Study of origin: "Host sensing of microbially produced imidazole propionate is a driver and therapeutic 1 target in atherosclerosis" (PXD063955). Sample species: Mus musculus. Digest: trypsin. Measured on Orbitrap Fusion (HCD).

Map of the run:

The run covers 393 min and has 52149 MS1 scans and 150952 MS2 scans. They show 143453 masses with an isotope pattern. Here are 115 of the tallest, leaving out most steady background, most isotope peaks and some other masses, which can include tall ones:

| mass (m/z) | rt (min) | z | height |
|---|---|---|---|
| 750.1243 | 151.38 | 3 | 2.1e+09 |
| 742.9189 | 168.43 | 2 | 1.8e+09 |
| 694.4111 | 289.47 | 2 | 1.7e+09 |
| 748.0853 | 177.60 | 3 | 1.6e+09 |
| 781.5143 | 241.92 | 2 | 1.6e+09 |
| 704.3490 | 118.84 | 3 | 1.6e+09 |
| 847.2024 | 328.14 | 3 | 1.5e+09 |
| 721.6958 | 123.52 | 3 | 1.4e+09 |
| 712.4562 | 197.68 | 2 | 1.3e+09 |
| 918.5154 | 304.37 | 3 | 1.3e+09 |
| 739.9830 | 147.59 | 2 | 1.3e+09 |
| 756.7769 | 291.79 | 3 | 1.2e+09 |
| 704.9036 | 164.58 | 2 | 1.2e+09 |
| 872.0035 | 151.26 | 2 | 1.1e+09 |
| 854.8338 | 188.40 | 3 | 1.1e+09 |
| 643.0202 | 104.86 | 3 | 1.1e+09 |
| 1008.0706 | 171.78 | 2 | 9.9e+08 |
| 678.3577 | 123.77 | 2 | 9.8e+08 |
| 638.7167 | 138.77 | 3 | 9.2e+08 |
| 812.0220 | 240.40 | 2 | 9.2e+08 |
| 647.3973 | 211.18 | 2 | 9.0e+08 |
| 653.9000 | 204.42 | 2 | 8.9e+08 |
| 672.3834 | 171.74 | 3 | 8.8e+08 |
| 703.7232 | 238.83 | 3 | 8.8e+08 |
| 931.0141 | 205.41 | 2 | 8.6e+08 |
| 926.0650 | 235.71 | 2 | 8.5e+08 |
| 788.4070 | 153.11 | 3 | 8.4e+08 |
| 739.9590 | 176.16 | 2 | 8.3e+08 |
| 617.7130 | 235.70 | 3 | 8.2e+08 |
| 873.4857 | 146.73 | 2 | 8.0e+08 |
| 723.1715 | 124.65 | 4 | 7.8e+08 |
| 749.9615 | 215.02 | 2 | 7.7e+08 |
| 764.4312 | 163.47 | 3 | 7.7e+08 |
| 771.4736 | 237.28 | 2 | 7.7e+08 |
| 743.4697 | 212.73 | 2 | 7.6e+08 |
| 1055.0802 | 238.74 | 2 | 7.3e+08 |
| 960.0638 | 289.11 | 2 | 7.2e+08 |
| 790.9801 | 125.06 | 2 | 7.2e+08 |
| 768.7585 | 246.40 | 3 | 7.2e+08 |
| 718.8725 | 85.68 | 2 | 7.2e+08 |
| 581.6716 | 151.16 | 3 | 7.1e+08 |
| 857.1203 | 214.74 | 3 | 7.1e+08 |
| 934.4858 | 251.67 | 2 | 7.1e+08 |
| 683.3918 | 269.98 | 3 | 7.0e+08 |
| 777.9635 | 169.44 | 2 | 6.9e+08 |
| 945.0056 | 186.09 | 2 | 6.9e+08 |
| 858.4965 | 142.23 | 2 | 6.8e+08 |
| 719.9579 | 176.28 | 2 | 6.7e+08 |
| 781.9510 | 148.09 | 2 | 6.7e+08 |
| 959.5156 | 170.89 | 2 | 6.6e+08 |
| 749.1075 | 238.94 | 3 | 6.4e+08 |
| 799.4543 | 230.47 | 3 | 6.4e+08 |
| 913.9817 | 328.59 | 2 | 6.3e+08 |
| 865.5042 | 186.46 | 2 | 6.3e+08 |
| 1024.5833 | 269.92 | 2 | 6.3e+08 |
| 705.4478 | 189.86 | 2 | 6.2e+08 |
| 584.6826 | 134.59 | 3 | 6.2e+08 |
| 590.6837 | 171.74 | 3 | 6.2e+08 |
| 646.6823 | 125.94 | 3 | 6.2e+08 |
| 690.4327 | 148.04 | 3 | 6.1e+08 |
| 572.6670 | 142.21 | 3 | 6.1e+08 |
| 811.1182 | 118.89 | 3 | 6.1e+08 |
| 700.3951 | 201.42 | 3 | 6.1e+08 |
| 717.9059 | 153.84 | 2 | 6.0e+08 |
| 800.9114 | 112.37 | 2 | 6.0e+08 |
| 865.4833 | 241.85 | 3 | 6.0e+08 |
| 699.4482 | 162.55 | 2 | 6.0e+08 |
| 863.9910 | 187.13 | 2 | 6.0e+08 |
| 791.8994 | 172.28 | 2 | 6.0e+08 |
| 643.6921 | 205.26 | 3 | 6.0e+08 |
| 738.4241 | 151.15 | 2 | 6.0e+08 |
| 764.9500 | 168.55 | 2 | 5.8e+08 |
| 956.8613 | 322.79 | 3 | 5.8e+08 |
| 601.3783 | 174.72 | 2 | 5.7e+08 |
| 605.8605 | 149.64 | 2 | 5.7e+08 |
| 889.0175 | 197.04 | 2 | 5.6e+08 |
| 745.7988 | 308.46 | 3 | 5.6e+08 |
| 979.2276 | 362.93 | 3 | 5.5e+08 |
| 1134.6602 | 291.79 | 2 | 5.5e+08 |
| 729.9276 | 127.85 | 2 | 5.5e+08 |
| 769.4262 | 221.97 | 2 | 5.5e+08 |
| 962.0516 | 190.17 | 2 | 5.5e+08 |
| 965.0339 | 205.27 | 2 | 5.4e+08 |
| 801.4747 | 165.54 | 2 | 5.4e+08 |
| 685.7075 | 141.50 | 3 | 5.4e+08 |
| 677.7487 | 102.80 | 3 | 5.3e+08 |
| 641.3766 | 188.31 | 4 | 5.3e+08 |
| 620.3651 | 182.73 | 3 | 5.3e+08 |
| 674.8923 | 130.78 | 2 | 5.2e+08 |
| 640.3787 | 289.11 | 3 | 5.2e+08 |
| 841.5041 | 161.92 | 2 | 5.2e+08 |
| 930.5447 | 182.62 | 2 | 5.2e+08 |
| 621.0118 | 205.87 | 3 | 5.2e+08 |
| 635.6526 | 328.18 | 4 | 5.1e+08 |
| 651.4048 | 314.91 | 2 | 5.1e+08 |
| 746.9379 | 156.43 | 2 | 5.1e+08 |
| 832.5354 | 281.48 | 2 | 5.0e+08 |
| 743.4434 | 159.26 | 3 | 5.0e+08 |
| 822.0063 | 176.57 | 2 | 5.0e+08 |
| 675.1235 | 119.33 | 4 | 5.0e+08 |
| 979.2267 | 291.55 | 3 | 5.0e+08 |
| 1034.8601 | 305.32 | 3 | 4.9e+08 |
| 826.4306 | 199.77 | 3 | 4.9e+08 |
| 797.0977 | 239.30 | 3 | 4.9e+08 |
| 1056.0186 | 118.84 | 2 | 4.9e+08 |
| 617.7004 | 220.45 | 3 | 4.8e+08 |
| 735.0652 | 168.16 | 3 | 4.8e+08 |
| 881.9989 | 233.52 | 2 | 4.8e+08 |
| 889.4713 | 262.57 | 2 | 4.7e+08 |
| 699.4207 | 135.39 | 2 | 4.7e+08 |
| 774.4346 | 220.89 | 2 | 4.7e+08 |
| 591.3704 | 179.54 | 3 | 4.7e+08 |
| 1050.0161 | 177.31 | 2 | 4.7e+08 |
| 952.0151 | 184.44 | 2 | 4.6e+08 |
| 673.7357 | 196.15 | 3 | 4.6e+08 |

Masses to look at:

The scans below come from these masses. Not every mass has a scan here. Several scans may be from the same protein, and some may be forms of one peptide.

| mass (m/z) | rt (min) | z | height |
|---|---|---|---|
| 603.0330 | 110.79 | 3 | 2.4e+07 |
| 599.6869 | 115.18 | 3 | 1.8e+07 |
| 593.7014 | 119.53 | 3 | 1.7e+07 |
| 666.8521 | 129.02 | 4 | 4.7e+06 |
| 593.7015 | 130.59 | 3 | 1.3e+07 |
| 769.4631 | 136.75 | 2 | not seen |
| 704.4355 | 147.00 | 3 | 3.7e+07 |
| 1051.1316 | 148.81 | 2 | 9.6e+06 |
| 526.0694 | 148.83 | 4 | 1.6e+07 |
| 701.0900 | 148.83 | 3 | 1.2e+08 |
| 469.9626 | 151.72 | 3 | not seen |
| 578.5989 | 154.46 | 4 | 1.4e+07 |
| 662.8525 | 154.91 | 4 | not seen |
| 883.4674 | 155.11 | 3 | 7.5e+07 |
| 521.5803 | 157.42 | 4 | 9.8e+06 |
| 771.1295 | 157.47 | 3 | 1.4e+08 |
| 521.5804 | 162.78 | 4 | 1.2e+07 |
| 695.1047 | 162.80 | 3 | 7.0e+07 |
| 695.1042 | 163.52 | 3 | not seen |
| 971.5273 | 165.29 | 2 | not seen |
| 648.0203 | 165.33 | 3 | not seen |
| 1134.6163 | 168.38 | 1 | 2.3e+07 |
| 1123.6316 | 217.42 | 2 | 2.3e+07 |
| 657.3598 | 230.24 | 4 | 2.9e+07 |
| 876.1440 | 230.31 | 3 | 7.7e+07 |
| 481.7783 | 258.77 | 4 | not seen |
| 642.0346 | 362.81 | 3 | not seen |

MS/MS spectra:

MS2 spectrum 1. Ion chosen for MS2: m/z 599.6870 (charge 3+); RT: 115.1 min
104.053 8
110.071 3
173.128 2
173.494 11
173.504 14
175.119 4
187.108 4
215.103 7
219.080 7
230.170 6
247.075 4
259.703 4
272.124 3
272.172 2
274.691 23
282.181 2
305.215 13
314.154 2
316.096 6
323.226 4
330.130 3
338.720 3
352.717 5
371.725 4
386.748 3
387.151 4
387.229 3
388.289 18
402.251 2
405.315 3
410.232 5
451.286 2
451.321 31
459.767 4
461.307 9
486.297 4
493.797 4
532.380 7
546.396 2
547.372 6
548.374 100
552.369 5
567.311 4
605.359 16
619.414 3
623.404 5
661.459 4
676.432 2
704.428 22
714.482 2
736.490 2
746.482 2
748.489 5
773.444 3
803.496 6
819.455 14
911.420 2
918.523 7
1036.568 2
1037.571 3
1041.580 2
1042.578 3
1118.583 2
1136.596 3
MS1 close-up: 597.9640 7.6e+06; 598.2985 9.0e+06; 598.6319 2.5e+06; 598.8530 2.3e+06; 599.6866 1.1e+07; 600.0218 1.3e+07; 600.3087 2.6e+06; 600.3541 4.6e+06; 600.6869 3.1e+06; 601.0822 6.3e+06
Sequences that fit:
* VK(tmtpro)GDVDMSLPK(tmtpro) [firm, 99%]
Source protein: AHNAK nucleoprotein (Ahnak, E9Q616)
Fragment annotation:
104.053 → M immonium
187.108 → internal-DV-CO
215.103 → internal-DV
219.080 → internal-MS
247.075 → internal-DM
272.124 → internal-GDV
274.691 → y2++
305.215 → cleaved tag
330.130 → internal-DVD
352.717 → b4++
387.151 → internal-GDVD
402.251 → b5++
451.321 → y1
459.767 → b6++
532.380 → b2
548.374 → y2
605.359 → internal-K(tmtpro)GD
661.459 → y3
676.432 → a4
704.428 → b4
748.489 → y4
803.496 → b5
918.523 → b6
1118.583 → b8-H2O
1136.596 → b8

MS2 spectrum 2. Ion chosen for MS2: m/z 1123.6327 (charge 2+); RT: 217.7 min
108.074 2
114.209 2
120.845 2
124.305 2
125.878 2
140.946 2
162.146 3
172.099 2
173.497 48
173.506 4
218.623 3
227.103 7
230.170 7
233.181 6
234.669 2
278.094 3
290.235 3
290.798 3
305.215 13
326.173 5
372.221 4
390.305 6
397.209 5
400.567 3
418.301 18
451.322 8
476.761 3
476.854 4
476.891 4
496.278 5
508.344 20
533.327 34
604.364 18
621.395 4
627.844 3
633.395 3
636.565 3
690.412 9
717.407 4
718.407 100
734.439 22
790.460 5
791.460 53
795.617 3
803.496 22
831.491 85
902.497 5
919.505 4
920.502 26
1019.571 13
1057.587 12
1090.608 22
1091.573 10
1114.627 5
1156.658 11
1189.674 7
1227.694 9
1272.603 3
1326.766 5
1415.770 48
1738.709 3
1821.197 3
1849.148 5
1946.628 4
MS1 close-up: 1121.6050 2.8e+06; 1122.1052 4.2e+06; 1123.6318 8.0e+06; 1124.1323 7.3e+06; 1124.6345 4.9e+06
Sequences that fit:
* (tmtpro)-LDANIPEVAVEGPEGK(tmtpro) [firm, 99%]
Source protein: AHNAK nucleoprotein (Ahnak, E9Q616)
Fragment annotation:
227.103 → internal-PE
305.215 → cleaved tag
326.173 → internal-PEV
390.305 → a1
397.209 → internal-PEVA
418.301 → b1
451.322 → y1
496.278 → internal-PEVAV
508.344 → y2
533.327 → b2
604.364 → b3
690.412 → a4
717.407 → y4-NH3
718.407 → b4
734.439 → y4
791.460 → y5
803.496 → a5
831.491 → b5
902.497 → y6-H2O
920.502 → y6
1019.571 → y7
1057.587 → b7
1090.608 → y8
1114.627 → p-H2O++
1156.658 → b8
1189.674 → y9
1227.694 → b9
1326.766 → b10
1415.770 → y11

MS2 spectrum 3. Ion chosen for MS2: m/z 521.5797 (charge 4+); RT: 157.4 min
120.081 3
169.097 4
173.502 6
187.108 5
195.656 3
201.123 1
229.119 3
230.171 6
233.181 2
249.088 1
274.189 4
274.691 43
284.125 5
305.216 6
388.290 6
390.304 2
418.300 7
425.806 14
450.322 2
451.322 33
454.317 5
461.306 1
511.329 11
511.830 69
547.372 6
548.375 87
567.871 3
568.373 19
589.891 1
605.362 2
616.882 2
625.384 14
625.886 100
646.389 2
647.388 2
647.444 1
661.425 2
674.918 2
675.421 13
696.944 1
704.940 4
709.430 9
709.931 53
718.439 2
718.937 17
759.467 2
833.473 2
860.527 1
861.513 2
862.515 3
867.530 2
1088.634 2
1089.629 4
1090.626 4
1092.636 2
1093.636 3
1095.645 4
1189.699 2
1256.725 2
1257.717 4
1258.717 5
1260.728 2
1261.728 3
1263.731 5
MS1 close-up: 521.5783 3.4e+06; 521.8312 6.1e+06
Sequences that fit:
* (tmtpro)-IK(tmtpro)GDIDVSVPK(tmtpro) [firm, 99%]
Source protein: AHNAK nucleoprotein (Ahnak, E9Q616)
Fragment annotation:
169.097 → internal-VS-H2O
187.108 → internal-VS
201.123 → internal-DI-CO
229.119 → internal-DI
274.691 → y2++
305.216 → cleaved tag
390.304 → a1
418.300 → b1
425.806 → b2++
451.322 → y1
454.317 → b3++
511.830 → b4++
548.375 → y2
568.373 → b5++
605.362 → internal-K(tmtpro)GD
616.882 → b6-H2O++
625.886 → b6++
647.444 → y3
675.421 → b7++
709.931 → b8-H2O++
718.937 → b8++
759.467 → b9-H2O++

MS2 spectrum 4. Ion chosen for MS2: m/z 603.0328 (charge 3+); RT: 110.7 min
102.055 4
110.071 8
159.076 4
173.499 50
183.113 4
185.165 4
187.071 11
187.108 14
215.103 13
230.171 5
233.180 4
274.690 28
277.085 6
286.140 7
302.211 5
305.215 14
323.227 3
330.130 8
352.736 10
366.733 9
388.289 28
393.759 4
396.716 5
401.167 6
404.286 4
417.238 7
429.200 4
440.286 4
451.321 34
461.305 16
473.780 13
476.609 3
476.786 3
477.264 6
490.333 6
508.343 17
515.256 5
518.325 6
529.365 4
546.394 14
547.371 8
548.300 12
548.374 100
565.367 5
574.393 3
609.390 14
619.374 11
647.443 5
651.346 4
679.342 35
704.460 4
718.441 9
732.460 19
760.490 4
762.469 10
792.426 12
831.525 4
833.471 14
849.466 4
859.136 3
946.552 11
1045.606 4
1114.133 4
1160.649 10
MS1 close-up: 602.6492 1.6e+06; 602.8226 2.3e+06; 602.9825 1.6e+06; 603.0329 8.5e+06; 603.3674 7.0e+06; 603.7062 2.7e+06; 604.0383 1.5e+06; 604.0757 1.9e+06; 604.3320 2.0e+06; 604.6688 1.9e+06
Sequences that fit:
* IK(tmtpro)GEVDVDVPK(tmtpro) [firm, 99%]
Source protein: AHNAK nucleoprotein (Ahnak, E9Q616)
Fragment annotation:
102.055 → E immonium
274.690 → y2++
286.140 → internal-GEV
302.211 → b3++
305.215 → cleaved tag
330.130 → internal-DVD
366.733 → b4++
401.167 → internal-GEVD
429.200 → internal-VDVD
451.321 → y1
473.780 → b6++
529.365 → b2-NH3
546.394 → b2
548.374 → y2
619.374 → internal-K(tmtpro)GE
647.443 → y3
704.460 → a4
718.441 → internal-K(tmtpro)GEV
732.460 → b4
762.469 → y4
831.525 → b5
946.552 → b6
1160.649 → b8

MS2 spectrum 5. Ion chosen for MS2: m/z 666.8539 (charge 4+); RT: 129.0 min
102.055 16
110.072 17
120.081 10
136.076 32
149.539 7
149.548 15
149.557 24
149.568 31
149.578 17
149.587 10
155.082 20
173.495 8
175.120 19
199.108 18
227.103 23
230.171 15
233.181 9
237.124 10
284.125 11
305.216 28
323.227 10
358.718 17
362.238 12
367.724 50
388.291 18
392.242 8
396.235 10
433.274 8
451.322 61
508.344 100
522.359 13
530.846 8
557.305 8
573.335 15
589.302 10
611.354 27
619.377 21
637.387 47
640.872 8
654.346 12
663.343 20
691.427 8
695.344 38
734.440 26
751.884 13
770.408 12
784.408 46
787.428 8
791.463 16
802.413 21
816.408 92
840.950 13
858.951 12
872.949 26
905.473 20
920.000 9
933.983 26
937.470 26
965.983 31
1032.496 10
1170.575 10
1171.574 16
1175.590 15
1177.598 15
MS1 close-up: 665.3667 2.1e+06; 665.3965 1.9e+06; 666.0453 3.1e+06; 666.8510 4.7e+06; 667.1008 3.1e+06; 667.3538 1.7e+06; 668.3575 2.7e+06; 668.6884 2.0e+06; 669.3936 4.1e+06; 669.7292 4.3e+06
Sequences that fit:
* (tmtpro)-GPNVDM(ox)SRPDIEIEGPEGK(tmtpro) [firm, 99%]
Source protein: AHNAK nucleoprotein (Ahnak, E9Q616)
Fragment annotation:
102.055 → E immonium
155.082 → internal-GP
199.108 → internal-PE-CO
227.103 → internal-PE
284.125 → internal-EGP
305.216 → cleaved tag
358.718 → y4-H2O++
362.238 → b1
367.724 → y4++
396.235 → y5++
451.322 → y1
508.344 → y2
573.335 → b3
589.302 → b8++
619.377 → y3-H2O
637.387 → y3
695.344 → b10++
734.440 → y4
751.884 → b11++
770.408 → b5-NH3
787.428 → b5
791.463 → y5
816.408 → b12++
872.949 → b13++
937.470 → b14++
965.983 → b15++
1177.598 → b8

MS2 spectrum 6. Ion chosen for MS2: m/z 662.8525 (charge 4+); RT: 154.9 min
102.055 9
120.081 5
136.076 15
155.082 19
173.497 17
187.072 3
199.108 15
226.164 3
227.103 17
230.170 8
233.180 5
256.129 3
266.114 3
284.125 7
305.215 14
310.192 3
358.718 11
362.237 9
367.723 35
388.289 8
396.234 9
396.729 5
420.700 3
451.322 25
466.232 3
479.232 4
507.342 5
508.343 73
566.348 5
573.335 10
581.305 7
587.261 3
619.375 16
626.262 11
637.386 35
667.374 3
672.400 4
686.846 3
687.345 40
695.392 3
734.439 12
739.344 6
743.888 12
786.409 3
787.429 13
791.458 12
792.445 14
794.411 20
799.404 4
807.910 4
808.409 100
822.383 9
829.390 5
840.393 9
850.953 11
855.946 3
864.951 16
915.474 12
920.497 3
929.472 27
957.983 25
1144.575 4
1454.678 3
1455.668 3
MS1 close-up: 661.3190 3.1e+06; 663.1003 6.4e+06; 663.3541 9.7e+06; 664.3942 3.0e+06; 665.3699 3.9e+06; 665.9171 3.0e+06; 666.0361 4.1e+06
Relative to scan 5, this peptide measures about 16.01 Da lighter. Shared peaks include scan 5's b5, y1, y2, y3, y4, y4++, y5 and y5++. Shifted by that mass, divided by the ion's charge: scan 5's b8++ to 581.305, b10++ to 687.345, b11++ to 743.888, b12++ to 808.409, b13++ to 864.951.
Sequences that fit:
* (tmtpro)-GPNVDMSRPDIEIEGPEGK(tmtpro) [firm, 99%]
Source protein: AHNAK nucleoprotein (Ahnak, E9Q616)
Fragment annotation:
102.055 → E immonium
155.082 → internal-GP
187.072 → internal-EG
199.108 → internal-PE-CO
226.164 → y1++
227.103 → internal-PE
266.114 → internal-EGP-H2O
284.125 → internal-EGP
305.215 → cleaved tag
310.192 → y3-H2O++
358.718 → y4-H2O++
362.237 → b1
367.723 → y4++
396.234 → y5++
451.322 → y1
508.343 → y2
573.335 → b3
581.305 → b8++
619.375 → y3-H2O
637.386 → y3
672.400 → b4
687.345 → b10++
734.439 → y4
743.888 → b11++
787.429 → b5
791.458 → y5
799.404 → b12-H2O++
808.409 → b12++
855.946 → b13-H2O++
864.951 → b13++
920.497 → y6
929.472 → b14++
957.983 → b15++
1144.575 → b8-NH3

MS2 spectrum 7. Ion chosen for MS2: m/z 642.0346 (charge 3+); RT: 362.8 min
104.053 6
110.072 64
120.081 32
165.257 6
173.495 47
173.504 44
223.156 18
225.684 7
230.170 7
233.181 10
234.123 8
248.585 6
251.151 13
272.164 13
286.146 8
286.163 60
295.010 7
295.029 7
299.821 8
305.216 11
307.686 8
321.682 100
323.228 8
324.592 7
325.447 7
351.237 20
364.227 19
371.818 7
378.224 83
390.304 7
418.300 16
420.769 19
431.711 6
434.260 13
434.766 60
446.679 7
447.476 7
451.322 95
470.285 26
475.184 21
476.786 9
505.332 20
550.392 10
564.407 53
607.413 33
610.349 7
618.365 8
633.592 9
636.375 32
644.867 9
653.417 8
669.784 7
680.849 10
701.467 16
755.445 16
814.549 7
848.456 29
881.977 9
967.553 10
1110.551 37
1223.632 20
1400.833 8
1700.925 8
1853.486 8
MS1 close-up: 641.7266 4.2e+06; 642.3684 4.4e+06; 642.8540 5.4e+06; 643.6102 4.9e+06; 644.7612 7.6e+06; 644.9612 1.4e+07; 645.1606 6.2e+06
Sequences that fit:
* (tmtpro)-ISMPDFDLHLK(tmtpro) [firm, 99%]
Source protein: AHNAK nucleoprotein (Ahnak, E9Q616)
Fragment annotation:
104.053 → M immonium
110.072 → H immonium
120.081 → F immonium
305.216 → cleaved tag
351.237 → y3++
390.304 → a1
418.300 → b1
451.322 → y1
475.184 → internal-PDFD
505.332 → b2
564.407 → y2
618.365 → b3-H2O
636.375 → b3
644.867 → y8++
680.849 → b9++
701.467 → y3
814.549 → y4
848.456 → b5
1110.551 → b7
1223.632 → b8

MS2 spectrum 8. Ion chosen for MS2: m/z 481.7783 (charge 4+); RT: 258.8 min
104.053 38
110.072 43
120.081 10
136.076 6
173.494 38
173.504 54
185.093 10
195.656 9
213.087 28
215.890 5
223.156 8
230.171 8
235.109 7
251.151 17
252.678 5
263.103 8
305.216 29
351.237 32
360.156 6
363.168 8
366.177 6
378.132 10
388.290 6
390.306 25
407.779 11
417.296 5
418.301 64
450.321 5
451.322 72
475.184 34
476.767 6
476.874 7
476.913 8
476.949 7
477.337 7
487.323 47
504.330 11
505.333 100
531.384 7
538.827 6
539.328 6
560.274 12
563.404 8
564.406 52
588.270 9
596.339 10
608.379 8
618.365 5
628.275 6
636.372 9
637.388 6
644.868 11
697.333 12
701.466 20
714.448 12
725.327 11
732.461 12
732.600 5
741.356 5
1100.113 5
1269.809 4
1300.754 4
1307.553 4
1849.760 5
Same neutral mass as scan 7, in a different charge state, but 104 min earlier. The peaks in common include that scan's b1, b2, b3, y1, y2, y3, y3++ and y8++.
Sequences that fit:
* (tmtpro)-ISMPDFDLHLK(tmtpro) [firm, 99%]
Source protein: AHNAK nucleoprotein (Ahnak, E9Q616)
Fragment annotation:
104.053 → M immonium
110.072 → H immonium
120.081 → F immonium
185.093 → internal-PD-CO
213.087 → internal-PD
223.156 → internal-LH-CO
235.109 → internal-DF-CO
251.151 → internal-LH
263.103 → internal-DF
305.216 → cleaved tag
351.237 → y3++
360.156 → internal-PDF
366.177 → internal-DLH
378.132 → internal-DFD
390.306 → a1
407.779 → y4++
418.301 → b1
451.322 → y1
475.184 → internal-PDFD
477.337 → a2
487.323 → b2-H2O
505.333 → b2
538.827 → y6++
539.328 → y6++ isotope
564.406 → y2
588.270 → internal-PDFDL
596.339 → y7++
608.379 → a3
618.365 → b3-H2O
636.372 → b3
644.868 → y8++
701.466 → y3
725.327 → internal-PDFDLH

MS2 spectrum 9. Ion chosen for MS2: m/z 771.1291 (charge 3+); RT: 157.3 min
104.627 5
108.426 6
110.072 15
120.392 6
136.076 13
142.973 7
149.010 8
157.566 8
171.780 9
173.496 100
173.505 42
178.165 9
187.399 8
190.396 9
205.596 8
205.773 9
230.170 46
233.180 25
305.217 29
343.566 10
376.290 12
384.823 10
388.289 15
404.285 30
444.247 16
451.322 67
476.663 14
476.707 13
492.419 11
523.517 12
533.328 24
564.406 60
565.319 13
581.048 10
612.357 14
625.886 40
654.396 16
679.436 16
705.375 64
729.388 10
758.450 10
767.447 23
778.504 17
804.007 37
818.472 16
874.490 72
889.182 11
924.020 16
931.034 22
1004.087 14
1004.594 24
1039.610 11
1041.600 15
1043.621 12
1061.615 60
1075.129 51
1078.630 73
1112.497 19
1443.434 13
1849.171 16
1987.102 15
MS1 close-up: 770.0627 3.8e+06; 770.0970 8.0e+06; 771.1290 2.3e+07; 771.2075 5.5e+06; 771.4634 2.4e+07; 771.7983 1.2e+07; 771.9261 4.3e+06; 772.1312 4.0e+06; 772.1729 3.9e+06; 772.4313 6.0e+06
Sequences that fit:
* (tmtpro)-VEGDIK(tmtpro)GPEVDIK(tmtpro) [tentative, 50%]
* (tmtpro)-VEGDLK(tmtpro)GPEVDIK(tmtpro) [tentative, 50%]
The I/L forms fit the peaks equally well.
Source protein: AHNAK nucleoprotein (Ahnak, E9Q616)
Fragment annotation (best match):
305.217 → cleaved tag
376.290 → a1
404.285 → b1
451.322 → y1
533.328 → b2
564.406 → y2
625.886 → b6++
654.396 → b7++
679.436 → y3
705.375 → b4
767.447 → b9++
778.504 → y4
804.007 → y9++
874.490 → b11++
931.034 → b12++
1004.594 → y6
1061.615 → y7

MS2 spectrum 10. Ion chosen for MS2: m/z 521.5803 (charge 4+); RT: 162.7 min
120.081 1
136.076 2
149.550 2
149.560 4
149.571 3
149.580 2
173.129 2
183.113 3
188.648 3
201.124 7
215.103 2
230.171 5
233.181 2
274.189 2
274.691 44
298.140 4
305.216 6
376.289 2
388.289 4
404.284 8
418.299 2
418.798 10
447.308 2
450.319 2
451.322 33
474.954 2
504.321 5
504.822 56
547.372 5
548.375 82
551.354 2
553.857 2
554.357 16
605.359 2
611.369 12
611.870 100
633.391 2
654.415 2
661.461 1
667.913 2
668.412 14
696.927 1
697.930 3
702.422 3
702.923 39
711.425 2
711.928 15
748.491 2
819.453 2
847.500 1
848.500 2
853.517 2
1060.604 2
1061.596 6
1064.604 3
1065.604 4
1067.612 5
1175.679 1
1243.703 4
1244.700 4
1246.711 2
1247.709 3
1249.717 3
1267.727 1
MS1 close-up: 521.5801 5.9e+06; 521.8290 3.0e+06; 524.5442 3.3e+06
Sequences that fit:
* (tmtpro)-VK(tmtpro)GDVDISLPK(tmtpro) [firm, 99%]
Source protein: AHNAK nucleoprotein (Ahnak, E9Q616)
Fragment annotation:
173.129 → internal-IS-CO
183.113 → internal-IS-H2O
201.124 → internal-IS
215.103 → internal-DV
274.691 → y2++
305.216 → cleaved tag
376.289 → a1
404.284 → b1
418.798 → b2++
447.308 → b3++
451.322 → y1
504.822 → b4++
548.375 → y2
554.357 → b5++
605.359 → internal-K(tmtpro)GD
611.870 → b6++
661.461 → y3
668.412 → b7++
702.923 → b8-H2O++
711.928 → b8++
748.491 → y4

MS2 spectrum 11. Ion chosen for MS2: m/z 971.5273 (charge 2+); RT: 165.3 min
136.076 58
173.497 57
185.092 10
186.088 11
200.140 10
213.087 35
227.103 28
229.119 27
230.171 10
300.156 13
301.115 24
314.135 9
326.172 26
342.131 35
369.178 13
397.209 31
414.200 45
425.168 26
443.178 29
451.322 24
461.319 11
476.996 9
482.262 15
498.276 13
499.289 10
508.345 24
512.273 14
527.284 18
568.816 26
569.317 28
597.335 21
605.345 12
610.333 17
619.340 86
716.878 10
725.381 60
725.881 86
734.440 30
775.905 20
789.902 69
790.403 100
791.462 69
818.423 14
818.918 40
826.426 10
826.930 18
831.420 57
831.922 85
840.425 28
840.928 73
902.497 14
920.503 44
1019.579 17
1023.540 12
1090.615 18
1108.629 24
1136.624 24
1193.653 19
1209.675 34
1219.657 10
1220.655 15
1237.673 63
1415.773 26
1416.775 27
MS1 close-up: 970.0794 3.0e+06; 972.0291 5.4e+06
Compared with scan 2, the neutral mass is about 304.21 Da lighter. The peaks in common include that scan's y1, y2, y4, y5, y6, y7, y8 and y11. Shifted by that mass: scan 2's b2 to 229.119, b3 to 300.156, b4 to 414.200, b5 to 527.284.
Sequences that fit:
* LDANIPEVAVEGPEGK(tmtpro) [firm, 99%]
Source protein: AHNAK nucleoprotein (Ahnak, E9Q616)
Fragment annotation:
229.119 → b2
300.156 → b3
414.200 → b4
451.322 → y1
499.289 → a5
508.345 → y2
527.284 → b5
734.440 → y4
791.462 → y5
902.497 → y6-H2O
920.503 → y6
1019.579 → y7
1090.615 → y8
1415.773 → y11
1416.775 → y11 isotope

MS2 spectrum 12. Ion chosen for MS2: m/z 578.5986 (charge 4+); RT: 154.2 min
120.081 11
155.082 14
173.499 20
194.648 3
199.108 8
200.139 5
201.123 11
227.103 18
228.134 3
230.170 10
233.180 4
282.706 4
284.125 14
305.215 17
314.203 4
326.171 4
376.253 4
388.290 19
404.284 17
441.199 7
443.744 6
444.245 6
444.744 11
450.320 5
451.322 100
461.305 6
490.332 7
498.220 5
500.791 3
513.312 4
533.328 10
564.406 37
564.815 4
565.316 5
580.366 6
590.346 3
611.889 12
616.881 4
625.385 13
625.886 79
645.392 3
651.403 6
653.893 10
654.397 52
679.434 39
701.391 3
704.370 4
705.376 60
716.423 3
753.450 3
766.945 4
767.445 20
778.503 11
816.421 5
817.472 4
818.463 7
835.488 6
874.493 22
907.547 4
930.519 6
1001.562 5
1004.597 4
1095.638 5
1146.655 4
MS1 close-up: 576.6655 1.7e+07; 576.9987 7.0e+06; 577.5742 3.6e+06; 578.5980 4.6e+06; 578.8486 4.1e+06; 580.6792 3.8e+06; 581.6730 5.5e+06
Sequences that fit:
* (tmtpro)-VEGDIK(tmtpro)GPEVDIK(tmtpro) [tentative, 50%]
* (tmtpro)-VEGDLK(tmtpro)GPEVDIK(tmtpro) [tentative, 50%]
The I/L forms fit the peaks equally well.
Source protein: AHNAK nucleoprotein (Ahnak, E9Q616)
Fragment annotation (best match):
155.082 → internal-GP
199.108 → internal-PE-CO
227.103 → internal-PE
282.706 → y2++
284.125 → internal-GPE
305.215 → cleaved tag
326.171 → internal-PEV
404.284 → b1
441.199 → internal-PEVD
451.322 → y1
490.332 → internal-K(tmtpro)G
533.328 → b2
564.406 → y2
590.346 → b3
616.881 → b6-H2O++
625.886 → b6++
645.392 → b7-H2O++
654.397 → b7++
679.434 → y3
705.376 → b4
767.445 → b9++
778.503 → y4
818.463 → b5
874.493 → b11++
907.547 → y5
1004.597 → y6

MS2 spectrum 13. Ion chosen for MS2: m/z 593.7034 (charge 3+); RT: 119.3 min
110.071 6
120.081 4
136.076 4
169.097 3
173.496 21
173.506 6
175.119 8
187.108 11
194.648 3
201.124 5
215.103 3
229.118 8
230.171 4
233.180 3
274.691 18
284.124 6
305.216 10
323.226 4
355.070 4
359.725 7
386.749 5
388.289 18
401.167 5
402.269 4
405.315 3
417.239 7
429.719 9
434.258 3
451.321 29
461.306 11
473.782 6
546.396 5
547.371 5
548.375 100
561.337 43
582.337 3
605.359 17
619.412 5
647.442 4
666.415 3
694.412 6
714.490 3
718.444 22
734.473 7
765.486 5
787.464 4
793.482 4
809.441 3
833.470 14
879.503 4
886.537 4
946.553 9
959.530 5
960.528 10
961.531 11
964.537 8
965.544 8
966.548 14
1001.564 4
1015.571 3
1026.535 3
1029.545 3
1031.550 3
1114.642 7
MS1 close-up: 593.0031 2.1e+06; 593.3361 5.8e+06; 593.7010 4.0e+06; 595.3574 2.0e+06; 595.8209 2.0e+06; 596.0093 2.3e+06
Relative to scan 3, this peptide measures about 304.20 Da lighter. Recurring here: that scan's y1, y2, y2++ and y3. Moved by the same mass, divided by the ion's charge: scan 3's b4++ to 359.725, b6++ to 473.782.
Sequences that fit:
* IK(tmtpro)GDIDVSVPK(tmtpro) [good, 95%]
Source protein: AHNAK nucleoprotein (Ahnak, E9Q616)
Fragment annotation:
274.691 → y2++
305.216 → cleaved tag
359.725 → b4++
401.167 → internal-GDID
451.321 → y1
473.782 → b6++
546.396 → b2
548.375 → y2
605.359 → internal-K(tmtpro)GD
647.442 → y3
718.444 → b4
734.473 → y4
946.553 → b6
1114.642 → b8-H2O

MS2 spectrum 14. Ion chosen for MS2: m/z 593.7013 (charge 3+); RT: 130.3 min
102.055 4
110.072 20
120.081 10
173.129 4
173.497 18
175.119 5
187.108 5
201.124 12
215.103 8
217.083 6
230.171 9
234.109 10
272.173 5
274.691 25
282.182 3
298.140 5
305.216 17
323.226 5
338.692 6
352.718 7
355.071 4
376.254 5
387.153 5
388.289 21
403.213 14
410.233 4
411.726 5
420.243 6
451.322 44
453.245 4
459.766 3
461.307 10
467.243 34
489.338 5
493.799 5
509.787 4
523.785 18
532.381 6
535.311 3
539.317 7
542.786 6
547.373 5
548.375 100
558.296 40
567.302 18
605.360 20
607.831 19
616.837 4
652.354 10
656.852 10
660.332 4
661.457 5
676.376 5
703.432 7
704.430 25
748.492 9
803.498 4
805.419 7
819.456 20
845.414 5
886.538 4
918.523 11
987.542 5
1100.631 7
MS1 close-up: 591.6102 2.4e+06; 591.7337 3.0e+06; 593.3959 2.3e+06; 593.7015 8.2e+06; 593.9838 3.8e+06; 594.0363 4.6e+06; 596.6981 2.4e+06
Compared with scan 10, the neutral mass is about 304.21 Da lighter. Shared peaks include that scan's y1, y2, y2++, y3 and y4. Shifted by that mass, divided by the ion's charge: that scan's b4++ to 352.718, b6++ to 459.766.
Sequences that fit:
* VK(tmtpro)GDVDISLPK(tmtpro) [firm, 99%]
Source protein: AHNAK nucleoprotein (Ahnak, E9Q616)
Fragment annotation:
274.691 → y2++
305.216 → cleaved tag
352.718 → b4++
387.153 → internal-GDVD
451.322 → y1
459.766 → b6++
532.381 → b2
548.375 → y2
605.360 → internal-K(tmtpro)GD
661.457 → y3
704.430 → b4
748.492 → y4
803.498 → b5
918.523 → b6
1100.631 → b8-H2O

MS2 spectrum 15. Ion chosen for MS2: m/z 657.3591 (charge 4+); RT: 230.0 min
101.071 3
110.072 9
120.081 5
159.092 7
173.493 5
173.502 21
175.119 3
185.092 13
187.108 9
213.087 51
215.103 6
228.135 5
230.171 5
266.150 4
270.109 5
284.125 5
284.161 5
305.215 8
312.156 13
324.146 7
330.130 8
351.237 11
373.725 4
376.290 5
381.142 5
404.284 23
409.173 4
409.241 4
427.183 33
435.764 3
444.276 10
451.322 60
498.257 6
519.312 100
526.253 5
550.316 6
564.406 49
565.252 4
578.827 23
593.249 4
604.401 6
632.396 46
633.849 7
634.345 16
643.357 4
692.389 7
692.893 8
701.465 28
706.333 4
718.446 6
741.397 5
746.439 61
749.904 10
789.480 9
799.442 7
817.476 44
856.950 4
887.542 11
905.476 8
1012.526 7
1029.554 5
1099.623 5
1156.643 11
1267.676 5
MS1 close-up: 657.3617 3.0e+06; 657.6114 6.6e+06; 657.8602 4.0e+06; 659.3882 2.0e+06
Sequences that fit:
* (tmtpro)-VDINAPDVDVQGPDWHLK(tmtpro) [firm, 99%]
Source protein: AHNAK nucleoprotein (Ahnak, E9Q616)
Fragment annotation:
101.071 → Q immonium
110.072 → H immonium
159.092 → W immonium
185.092 → internal-PD-CO
187.108 → internal-DV-CO
213.087 → internal-PD
215.103 → internal-DV
228.135 → internal-IN
270.109 → internal-GPD
284.125 → internal-APD
305.215 → cleaved tag
312.156 → internal-PDV
324.146 → internal-WH
330.130 → internal-DVD
351.237 → y3++
376.290 → a1
404.284 → b1
427.183 → internal-PDVD
435.764 → y4-NH3++
444.276 → y4++
451.322 → y1
519.312 → b2
526.253 → internal-PDVDV
550.316 → y6++
564.406 → y2
578.827 → y7++
604.401 → a3
632.396 → b3
633.849 → y8-H2O++
634.345 → y8-NH3++
692.389 → y9++
692.893 → y9++ isotope
701.465 → y3
718.446 → a4
741.397 → y10-NH3++
746.439 → b4
749.904 → y10++
789.480 → a5
799.442 → y11++
817.476 → b5
856.950 → y12++
887.542 → y4
905.476 → y13++
1012.526 → b7-NH3
1029.554 → b7
1099.623 → y6
1156.643 → y7
1267.676 → y8-NH3

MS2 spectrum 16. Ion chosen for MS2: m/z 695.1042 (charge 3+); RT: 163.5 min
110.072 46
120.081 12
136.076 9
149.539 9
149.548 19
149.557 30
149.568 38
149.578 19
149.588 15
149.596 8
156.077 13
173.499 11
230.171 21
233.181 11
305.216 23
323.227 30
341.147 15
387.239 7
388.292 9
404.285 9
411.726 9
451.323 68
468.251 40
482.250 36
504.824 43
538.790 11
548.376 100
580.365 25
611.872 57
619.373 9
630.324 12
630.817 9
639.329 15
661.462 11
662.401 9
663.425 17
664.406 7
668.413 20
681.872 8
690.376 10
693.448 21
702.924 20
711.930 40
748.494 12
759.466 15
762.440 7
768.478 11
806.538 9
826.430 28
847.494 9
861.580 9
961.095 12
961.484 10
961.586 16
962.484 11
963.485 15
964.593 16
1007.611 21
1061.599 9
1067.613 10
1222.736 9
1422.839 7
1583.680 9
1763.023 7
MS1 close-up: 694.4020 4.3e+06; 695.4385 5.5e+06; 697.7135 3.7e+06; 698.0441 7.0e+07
The same neutral mass as scan 10, in a different charge state. Recurring here: scan 10's b4++, b6++, b7++, b8++, y1, y2, y3 and y4.
Sequences that fit:
* (tmtpro)-VK(tmtpro)GDVDISLPK(tmtpro) [firm, 99%]
Source protein: AHNAK nucleoprotein (Ahnak, E9Q616)
Fragment annotation:
305.216 → cleaved tag
404.285 → b1
451.323 → y1
504.824 → b4++
548.376 → y2
611.872 → b6++
661.462 → y3
668.413 → b7++
702.924 → b8-H2O++
711.930 → b8++
748.494 → y4
759.466 → b9-H2O++
768.478 → b9++
861.580 → y5
1222.736 → b6

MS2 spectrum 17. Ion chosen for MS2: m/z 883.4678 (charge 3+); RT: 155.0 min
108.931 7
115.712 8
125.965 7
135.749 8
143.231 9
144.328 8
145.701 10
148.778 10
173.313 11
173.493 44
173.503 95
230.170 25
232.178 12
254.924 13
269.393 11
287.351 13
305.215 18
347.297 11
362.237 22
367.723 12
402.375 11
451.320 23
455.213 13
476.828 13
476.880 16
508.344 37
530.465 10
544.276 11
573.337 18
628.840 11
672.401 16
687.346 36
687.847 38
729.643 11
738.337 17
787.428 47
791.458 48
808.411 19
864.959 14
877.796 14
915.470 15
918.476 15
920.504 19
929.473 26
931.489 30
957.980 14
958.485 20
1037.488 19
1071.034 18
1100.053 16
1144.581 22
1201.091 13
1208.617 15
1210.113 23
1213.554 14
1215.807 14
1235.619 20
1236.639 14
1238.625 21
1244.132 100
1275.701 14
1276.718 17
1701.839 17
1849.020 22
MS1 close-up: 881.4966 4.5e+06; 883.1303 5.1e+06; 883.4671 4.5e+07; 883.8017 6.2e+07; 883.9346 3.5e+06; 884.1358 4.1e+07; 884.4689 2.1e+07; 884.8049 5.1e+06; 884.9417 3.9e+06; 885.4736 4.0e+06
The same neutral mass as scan 6, in a different charge state and at about the same time. The peaks in common include that scan's b13++, b14++, b15++, y1, y2, y4++, y5 and y6.
Sequences that fit:
* (tmtpro)-GPNVDMSRPDIEIEGPEGK(tmtpro) [firm, 99%]
Source protein: AHNAK nucleoprotein (Ahnak, E9Q616)
Fragment annotation:
305.215 → cleaved tag
362.237 → b1
367.723 → y4++
451.320 → y1
455.213 → internal-PDIE
508.344 → y2
573.337 → b3
672.401 → b4
687.346 → b10++
687.847 → b10++ isotope
787.428 → b5
791.458 → y5
808.411 → b12++
864.959 → b13++
877.796 → p-NH3+++
918.476 → b6
920.504 → y6
929.473 → b14++
931.489 → y14++
957.980 → b15++
958.485 → b15++ isotope
1071.034 → b17++
1144.581 → b8-NH3
1275.701 → y9

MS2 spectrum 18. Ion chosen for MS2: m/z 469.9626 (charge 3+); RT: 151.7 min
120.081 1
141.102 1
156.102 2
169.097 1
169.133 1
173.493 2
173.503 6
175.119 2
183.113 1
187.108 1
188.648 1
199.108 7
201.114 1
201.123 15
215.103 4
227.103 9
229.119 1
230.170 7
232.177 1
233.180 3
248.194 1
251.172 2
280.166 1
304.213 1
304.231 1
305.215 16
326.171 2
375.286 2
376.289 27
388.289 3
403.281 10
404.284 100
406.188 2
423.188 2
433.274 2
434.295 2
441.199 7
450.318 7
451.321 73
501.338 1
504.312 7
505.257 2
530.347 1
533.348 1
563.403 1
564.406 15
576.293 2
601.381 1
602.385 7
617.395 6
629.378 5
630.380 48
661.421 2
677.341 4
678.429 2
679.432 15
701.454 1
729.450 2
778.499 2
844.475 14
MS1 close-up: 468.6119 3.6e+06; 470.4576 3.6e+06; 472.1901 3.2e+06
Sequences that fit:
* (tmtpro)-VPEVDIK(tmtpro) [firm, 99%]
Source protein: AHNAK nucleoprotein (Ahnak, E9Q616)
Fragment annotation:
187.108 → internal-VD-CO
199.108 → internal-PE-CO
201.123 → internal-EV-CO
215.103 → internal-VD
227.103 → internal-PE
229.119 → internal-EV
305.215 → cleaved tag
326.171 → internal-PEV
376.289 → a1
404.284 → b1
434.295 → y1-NH3
441.199 → internal-PEVD
451.321 → y1
501.338 → b2
564.406 → y2
602.385 → a3
630.380 → b3
661.421 → y3-H2O
679.432 → y3
701.454 → a4
729.450 → b4
778.499 → y4
844.475 → b5

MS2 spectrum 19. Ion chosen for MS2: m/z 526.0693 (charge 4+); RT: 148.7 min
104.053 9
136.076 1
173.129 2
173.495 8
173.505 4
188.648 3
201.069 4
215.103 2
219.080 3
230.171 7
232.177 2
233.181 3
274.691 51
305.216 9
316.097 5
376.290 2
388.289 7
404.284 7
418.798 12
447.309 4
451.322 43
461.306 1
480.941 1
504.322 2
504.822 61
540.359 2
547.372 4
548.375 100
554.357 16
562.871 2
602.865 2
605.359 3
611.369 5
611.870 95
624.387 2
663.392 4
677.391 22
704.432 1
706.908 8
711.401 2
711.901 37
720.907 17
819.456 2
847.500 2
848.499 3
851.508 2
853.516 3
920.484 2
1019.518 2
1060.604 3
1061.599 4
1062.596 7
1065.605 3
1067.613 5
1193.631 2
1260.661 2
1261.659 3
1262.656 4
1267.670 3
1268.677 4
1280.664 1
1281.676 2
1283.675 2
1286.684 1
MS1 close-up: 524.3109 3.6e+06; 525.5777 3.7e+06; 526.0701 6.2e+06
Relative to scan 1, this peptide measures about 304.21 Da heavier. The peaks in common include scan 1's y1, y2 and y2++. Moved by the same mass, divided by the ion's charge: scan 1's b4++ to 504.822, b5++ to 554.357, b6++ to 611.870.
Sequences that fit:
* (tmtpro)-VK(tmtpro)GDVDMSLPK(tmtpro) [firm, 99%]
Source protein: AHNAK nucleoprotein (Ahnak, E9Q616)
Fragment annotation:
104.053 → M immonium
201.069 → internal-MS-H2O
215.103 → internal-DV
219.080 → internal-MS
274.691 → y2++
305.216 → cleaved tag
376.290 → a1
404.284 → b1
418.798 → b2++
447.309 → b3++
451.322 → y1
504.822 → b4++
548.375 → y2
554.357 → b5++
602.865 → b6-H2O++
605.359 → internal-K(tmtpro)GD
611.870 → b6++
677.391 → b7++
704.432 → internal-K(tmtpro)GDV
711.901 → b8-H2O++
720.907 → b8++

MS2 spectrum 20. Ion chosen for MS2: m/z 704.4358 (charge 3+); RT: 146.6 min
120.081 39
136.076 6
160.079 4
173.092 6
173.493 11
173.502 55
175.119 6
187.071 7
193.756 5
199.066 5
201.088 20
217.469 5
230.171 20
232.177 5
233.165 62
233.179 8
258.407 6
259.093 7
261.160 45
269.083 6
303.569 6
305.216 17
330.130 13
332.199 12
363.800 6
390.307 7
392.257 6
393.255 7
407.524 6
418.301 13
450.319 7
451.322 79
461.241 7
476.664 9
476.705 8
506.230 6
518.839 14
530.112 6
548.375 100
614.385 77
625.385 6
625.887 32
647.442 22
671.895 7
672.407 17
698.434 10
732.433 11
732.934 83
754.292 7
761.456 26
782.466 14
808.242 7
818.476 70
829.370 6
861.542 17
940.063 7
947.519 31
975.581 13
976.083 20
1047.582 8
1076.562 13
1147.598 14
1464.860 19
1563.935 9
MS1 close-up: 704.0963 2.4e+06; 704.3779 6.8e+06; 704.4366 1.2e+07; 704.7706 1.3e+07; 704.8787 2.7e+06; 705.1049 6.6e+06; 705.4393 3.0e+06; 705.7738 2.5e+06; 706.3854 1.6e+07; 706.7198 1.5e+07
Compared with scan 4, the neutral mass is about 304.21 Da heavier. The peaks in common include scan 4's y1, y2 and y3. Shifted by that mass, divided by the ion's charge: that scan's b4++ to 518.839, b6++ to 625.887, b8 to 1464.860.
Sequences that fit:
* (tmtpro)-IK(tmtpro)GEVDVDVPK(tmtpro) [firm, 99%]
Source protein: AHNAK nucleoprotein (Ahnak, E9Q616)
Fragment annotation:
305.216 → cleaved tag
330.130 → internal-DVD
390.307 → a1
418.301 → b1
451.322 → y1
518.839 → b4++
548.375 → y2
625.887 → b6++
647.442 → y3
698.434 → p-H2O+++
732.934 → b8++
782.466 → b9++
861.542 → y5
1464.860 → b8
1563.935 → b9

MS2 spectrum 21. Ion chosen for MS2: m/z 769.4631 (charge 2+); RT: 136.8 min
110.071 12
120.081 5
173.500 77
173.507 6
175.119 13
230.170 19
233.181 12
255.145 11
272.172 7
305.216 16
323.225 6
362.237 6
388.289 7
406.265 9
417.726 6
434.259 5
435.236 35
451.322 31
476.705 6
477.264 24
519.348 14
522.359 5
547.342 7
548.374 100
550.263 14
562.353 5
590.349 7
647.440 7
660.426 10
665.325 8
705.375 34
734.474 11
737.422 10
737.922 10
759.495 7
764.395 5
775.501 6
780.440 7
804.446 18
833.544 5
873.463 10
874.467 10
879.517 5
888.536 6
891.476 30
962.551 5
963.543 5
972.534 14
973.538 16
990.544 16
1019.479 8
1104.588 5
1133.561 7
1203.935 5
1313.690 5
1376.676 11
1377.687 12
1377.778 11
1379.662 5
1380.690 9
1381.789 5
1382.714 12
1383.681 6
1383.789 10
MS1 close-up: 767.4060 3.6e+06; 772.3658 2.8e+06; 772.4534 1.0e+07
Compared with scan 13, the neutral mass is about 241.18 Da lighter. Recurring here: scan 13's y1, y2, y3 and y4. Moved by the same mass: scan 13's b4 to 477.264 (b2 here), b6 to 705.375 (b4 here).
Sequences that fit:
* (tmtpro)-GDIDVSVPK(tmtpro) [good, 90%]
Source protein: AHNAK nucleoprotein (Ahnak, E9Q616)
Fragment annotation:
305.216 → cleaved tag
362.237 → b1
451.322 → y1
477.264 → b2
548.374 → y2
562.353 → a3
590.349 → b3
647.440 → y3
705.375 → b4
734.474 → y4
804.446 → b5
833.544 → y5
873.463 → b6-H2O
874.467 → b6-H2O isotope
891.476 → b6
962.551 → a7
972.534 → b7-H2O
973.538 → b7-H2O isotope
990.544 → b7

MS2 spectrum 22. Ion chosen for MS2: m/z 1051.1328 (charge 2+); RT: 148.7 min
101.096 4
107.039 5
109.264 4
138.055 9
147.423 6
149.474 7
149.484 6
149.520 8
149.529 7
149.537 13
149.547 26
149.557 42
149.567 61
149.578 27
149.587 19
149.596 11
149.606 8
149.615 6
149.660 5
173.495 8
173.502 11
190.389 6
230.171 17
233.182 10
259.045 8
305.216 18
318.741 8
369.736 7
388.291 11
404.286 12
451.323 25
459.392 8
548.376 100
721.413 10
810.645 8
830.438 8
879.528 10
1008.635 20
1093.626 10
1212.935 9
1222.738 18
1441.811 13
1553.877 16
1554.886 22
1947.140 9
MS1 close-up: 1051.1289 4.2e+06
Same neutral mass as scan 19, in a different charge state and at about the same time. Recurring here: scan 19's b1, y1 and y2.
Sequences that fit:
* (tmtpro)-VK(tmtpro)GDVDMSLPK(tmtpro) [firm, 98%]
Source protein: AHNAK nucleoprotein (Ahnak, E9Q616)
Fragment annotation:
305.216 → cleaved tag
404.286 → b1
451.323 → y1
548.376 → y2
879.528 → y5
1008.635 → b4
1093.626 → y7
1222.738 → b6
1553.877 → b9
1554.886 → b9 isotope

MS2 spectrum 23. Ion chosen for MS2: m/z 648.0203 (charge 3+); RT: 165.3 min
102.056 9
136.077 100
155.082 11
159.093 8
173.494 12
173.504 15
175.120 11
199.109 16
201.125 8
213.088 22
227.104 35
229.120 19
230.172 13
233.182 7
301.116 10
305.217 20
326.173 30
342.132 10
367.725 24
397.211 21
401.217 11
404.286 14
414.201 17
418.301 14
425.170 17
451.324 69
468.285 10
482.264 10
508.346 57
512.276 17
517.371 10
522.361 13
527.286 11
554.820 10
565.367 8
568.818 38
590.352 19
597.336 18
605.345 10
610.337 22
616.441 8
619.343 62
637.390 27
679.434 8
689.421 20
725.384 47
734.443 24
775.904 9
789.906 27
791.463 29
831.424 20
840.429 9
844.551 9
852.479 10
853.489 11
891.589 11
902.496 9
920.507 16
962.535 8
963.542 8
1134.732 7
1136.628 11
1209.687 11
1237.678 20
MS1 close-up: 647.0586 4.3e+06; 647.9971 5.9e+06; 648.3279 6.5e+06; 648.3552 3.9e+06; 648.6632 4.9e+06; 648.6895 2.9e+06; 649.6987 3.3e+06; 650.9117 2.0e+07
The same neutral mass as scan 11, at another charge and at about the same time. The peaks in common include scan 11's b2, b4, b5, y1, y2, y4, y5 and y6.
Sequences that fit:
* LDANIPEVAVEGPEGK(tmtpro) [firm, 99%]
Source protein: AHNAK nucleoprotein (Ahnak, E9Q616)
Fragment annotation:
102.056 → E immonium
201.125 → a2
229.120 → b2
301.116 → internal-DAN
305.217 → cleaved tag
326.173 → internal-PEV
367.725 → y4++
397.211 → internal-PEVA
414.201 → b4
451.324 → y1
508.346 → y2
527.286 → b5
637.390 → y3
734.443 → y4
791.463 → y5
902.496 → y6-H2O
920.507 → y6

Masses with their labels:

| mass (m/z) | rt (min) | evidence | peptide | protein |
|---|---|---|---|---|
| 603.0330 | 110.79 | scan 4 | IK(tmtpro)GEVDVDVPK(tmtpro) | Ahnak |
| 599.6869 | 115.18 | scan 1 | VK(tmtpro)GDVDMSLPK(tmtpro) | Ahnak |
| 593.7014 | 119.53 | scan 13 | IK(tmtpro)GDIDVSVPK(tmtpro) | Ahnak |
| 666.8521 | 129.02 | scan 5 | (tmtpro)-GPNVDM(ox)SRPDIEIEGPEGK(tmtpro) | Ahnak |
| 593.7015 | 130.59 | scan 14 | VK(tmtpro)GDVDISLPK(tmtpro) | Ahnak |
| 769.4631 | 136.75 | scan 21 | (tmtpro)-GDIDVSVPK(tmtpro) | Ahnak |
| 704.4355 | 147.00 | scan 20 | (tmtpro)-IK(tmtpro)GEVDVDVPK(tmtpro) | Ahnak |
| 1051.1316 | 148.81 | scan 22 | (tmtpro)-VK(tmtpro)GDVDMSLPK(tmtpro) | Ahnak |
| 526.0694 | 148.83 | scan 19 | (tmtpro)-VK(tmtpro)GDVDMSLPK(tmtpro) | Ahnak |
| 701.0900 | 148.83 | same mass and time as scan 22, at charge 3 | (tmtpro)-VK(tmtpro)GDVDMSLPK(tmtpro) | Ahnak |
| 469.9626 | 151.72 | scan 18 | (tmtpro)-VPEVDIK(tmtpro) | Ahnak |
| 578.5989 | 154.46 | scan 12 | (tmtpro)-VEGDIK(tmtpro)GPEVDIK(tmtpro) (I or L uncertain) | Ahnak |
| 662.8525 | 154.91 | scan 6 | (tmtpro)-GPNVDMSRPDIEIEGPEGK(tmtpro) | Ahnak |
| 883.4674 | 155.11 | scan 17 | (tmtpro)-GPNVDMSRPDIEIEGPEGK(tmtpro) | Ahnak |
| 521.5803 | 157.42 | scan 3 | (tmtpro)-IK(tmtpro)GDIDVSVPK(tmtpro) | Ahnak |
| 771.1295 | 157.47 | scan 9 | (tmtpro)-VEGDIK(tmtpro)GPEVDIK(tmtpro) (I or L uncertain) | Ahnak |
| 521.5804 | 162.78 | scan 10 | (tmtpro)-VK(tmtpro)GDVDISLPK(tmtpro) | Ahnak |
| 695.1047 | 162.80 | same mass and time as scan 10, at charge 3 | (tmtpro)-VK(tmtpro)GDVDISLPK(tmtpro) | Ahnak |
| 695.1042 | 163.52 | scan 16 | (tmtpro)-VK(tmtpro)GDVDISLPK(tmtpro) | Ahnak |
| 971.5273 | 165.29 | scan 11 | LDANIPEVAVEGPEGK(tmtpro) | Ahnak |
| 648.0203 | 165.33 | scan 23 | LDANIPEVAVEGPEGK(tmtpro) | Ahnak |
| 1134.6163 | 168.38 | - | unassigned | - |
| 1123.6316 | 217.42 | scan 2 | (tmtpro)-LDANIPEVAVEGPEGK(tmtpro) | Ahnak |
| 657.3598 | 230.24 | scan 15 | (tmtpro)-VDINAPDVDVQGPDWHLK(tmtpro) | Ahnak |
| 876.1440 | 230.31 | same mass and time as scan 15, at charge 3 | (tmtpro)-VDINAPDVDVQGPDWHLK(tmtpro) | Ahnak |
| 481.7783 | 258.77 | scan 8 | (tmtpro)-ISMPDFDLHLK(tmtpro) | Ahnak |
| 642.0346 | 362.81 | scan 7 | (tmtpro)-ISMPDFDLHLK(tmtpro) | Ahnak |

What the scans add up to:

- Scans 1, 2, 3, 4, 5, 6, 7, 8, 9, 10, 11, 12, 13, 14, 15, 16, 17, 18, 19, 20, 21, 22 and 23: 11 peptides of AHNAK nucleoprotein (Ahnak, E9Q616). These scans cover residues 2310-2320, 2337-2352, 2384-2394, 2401-2419, 2437-2447, 2451-2474, 2478-2495, 2596-2602 and 2833-2843 of its 5656 residues.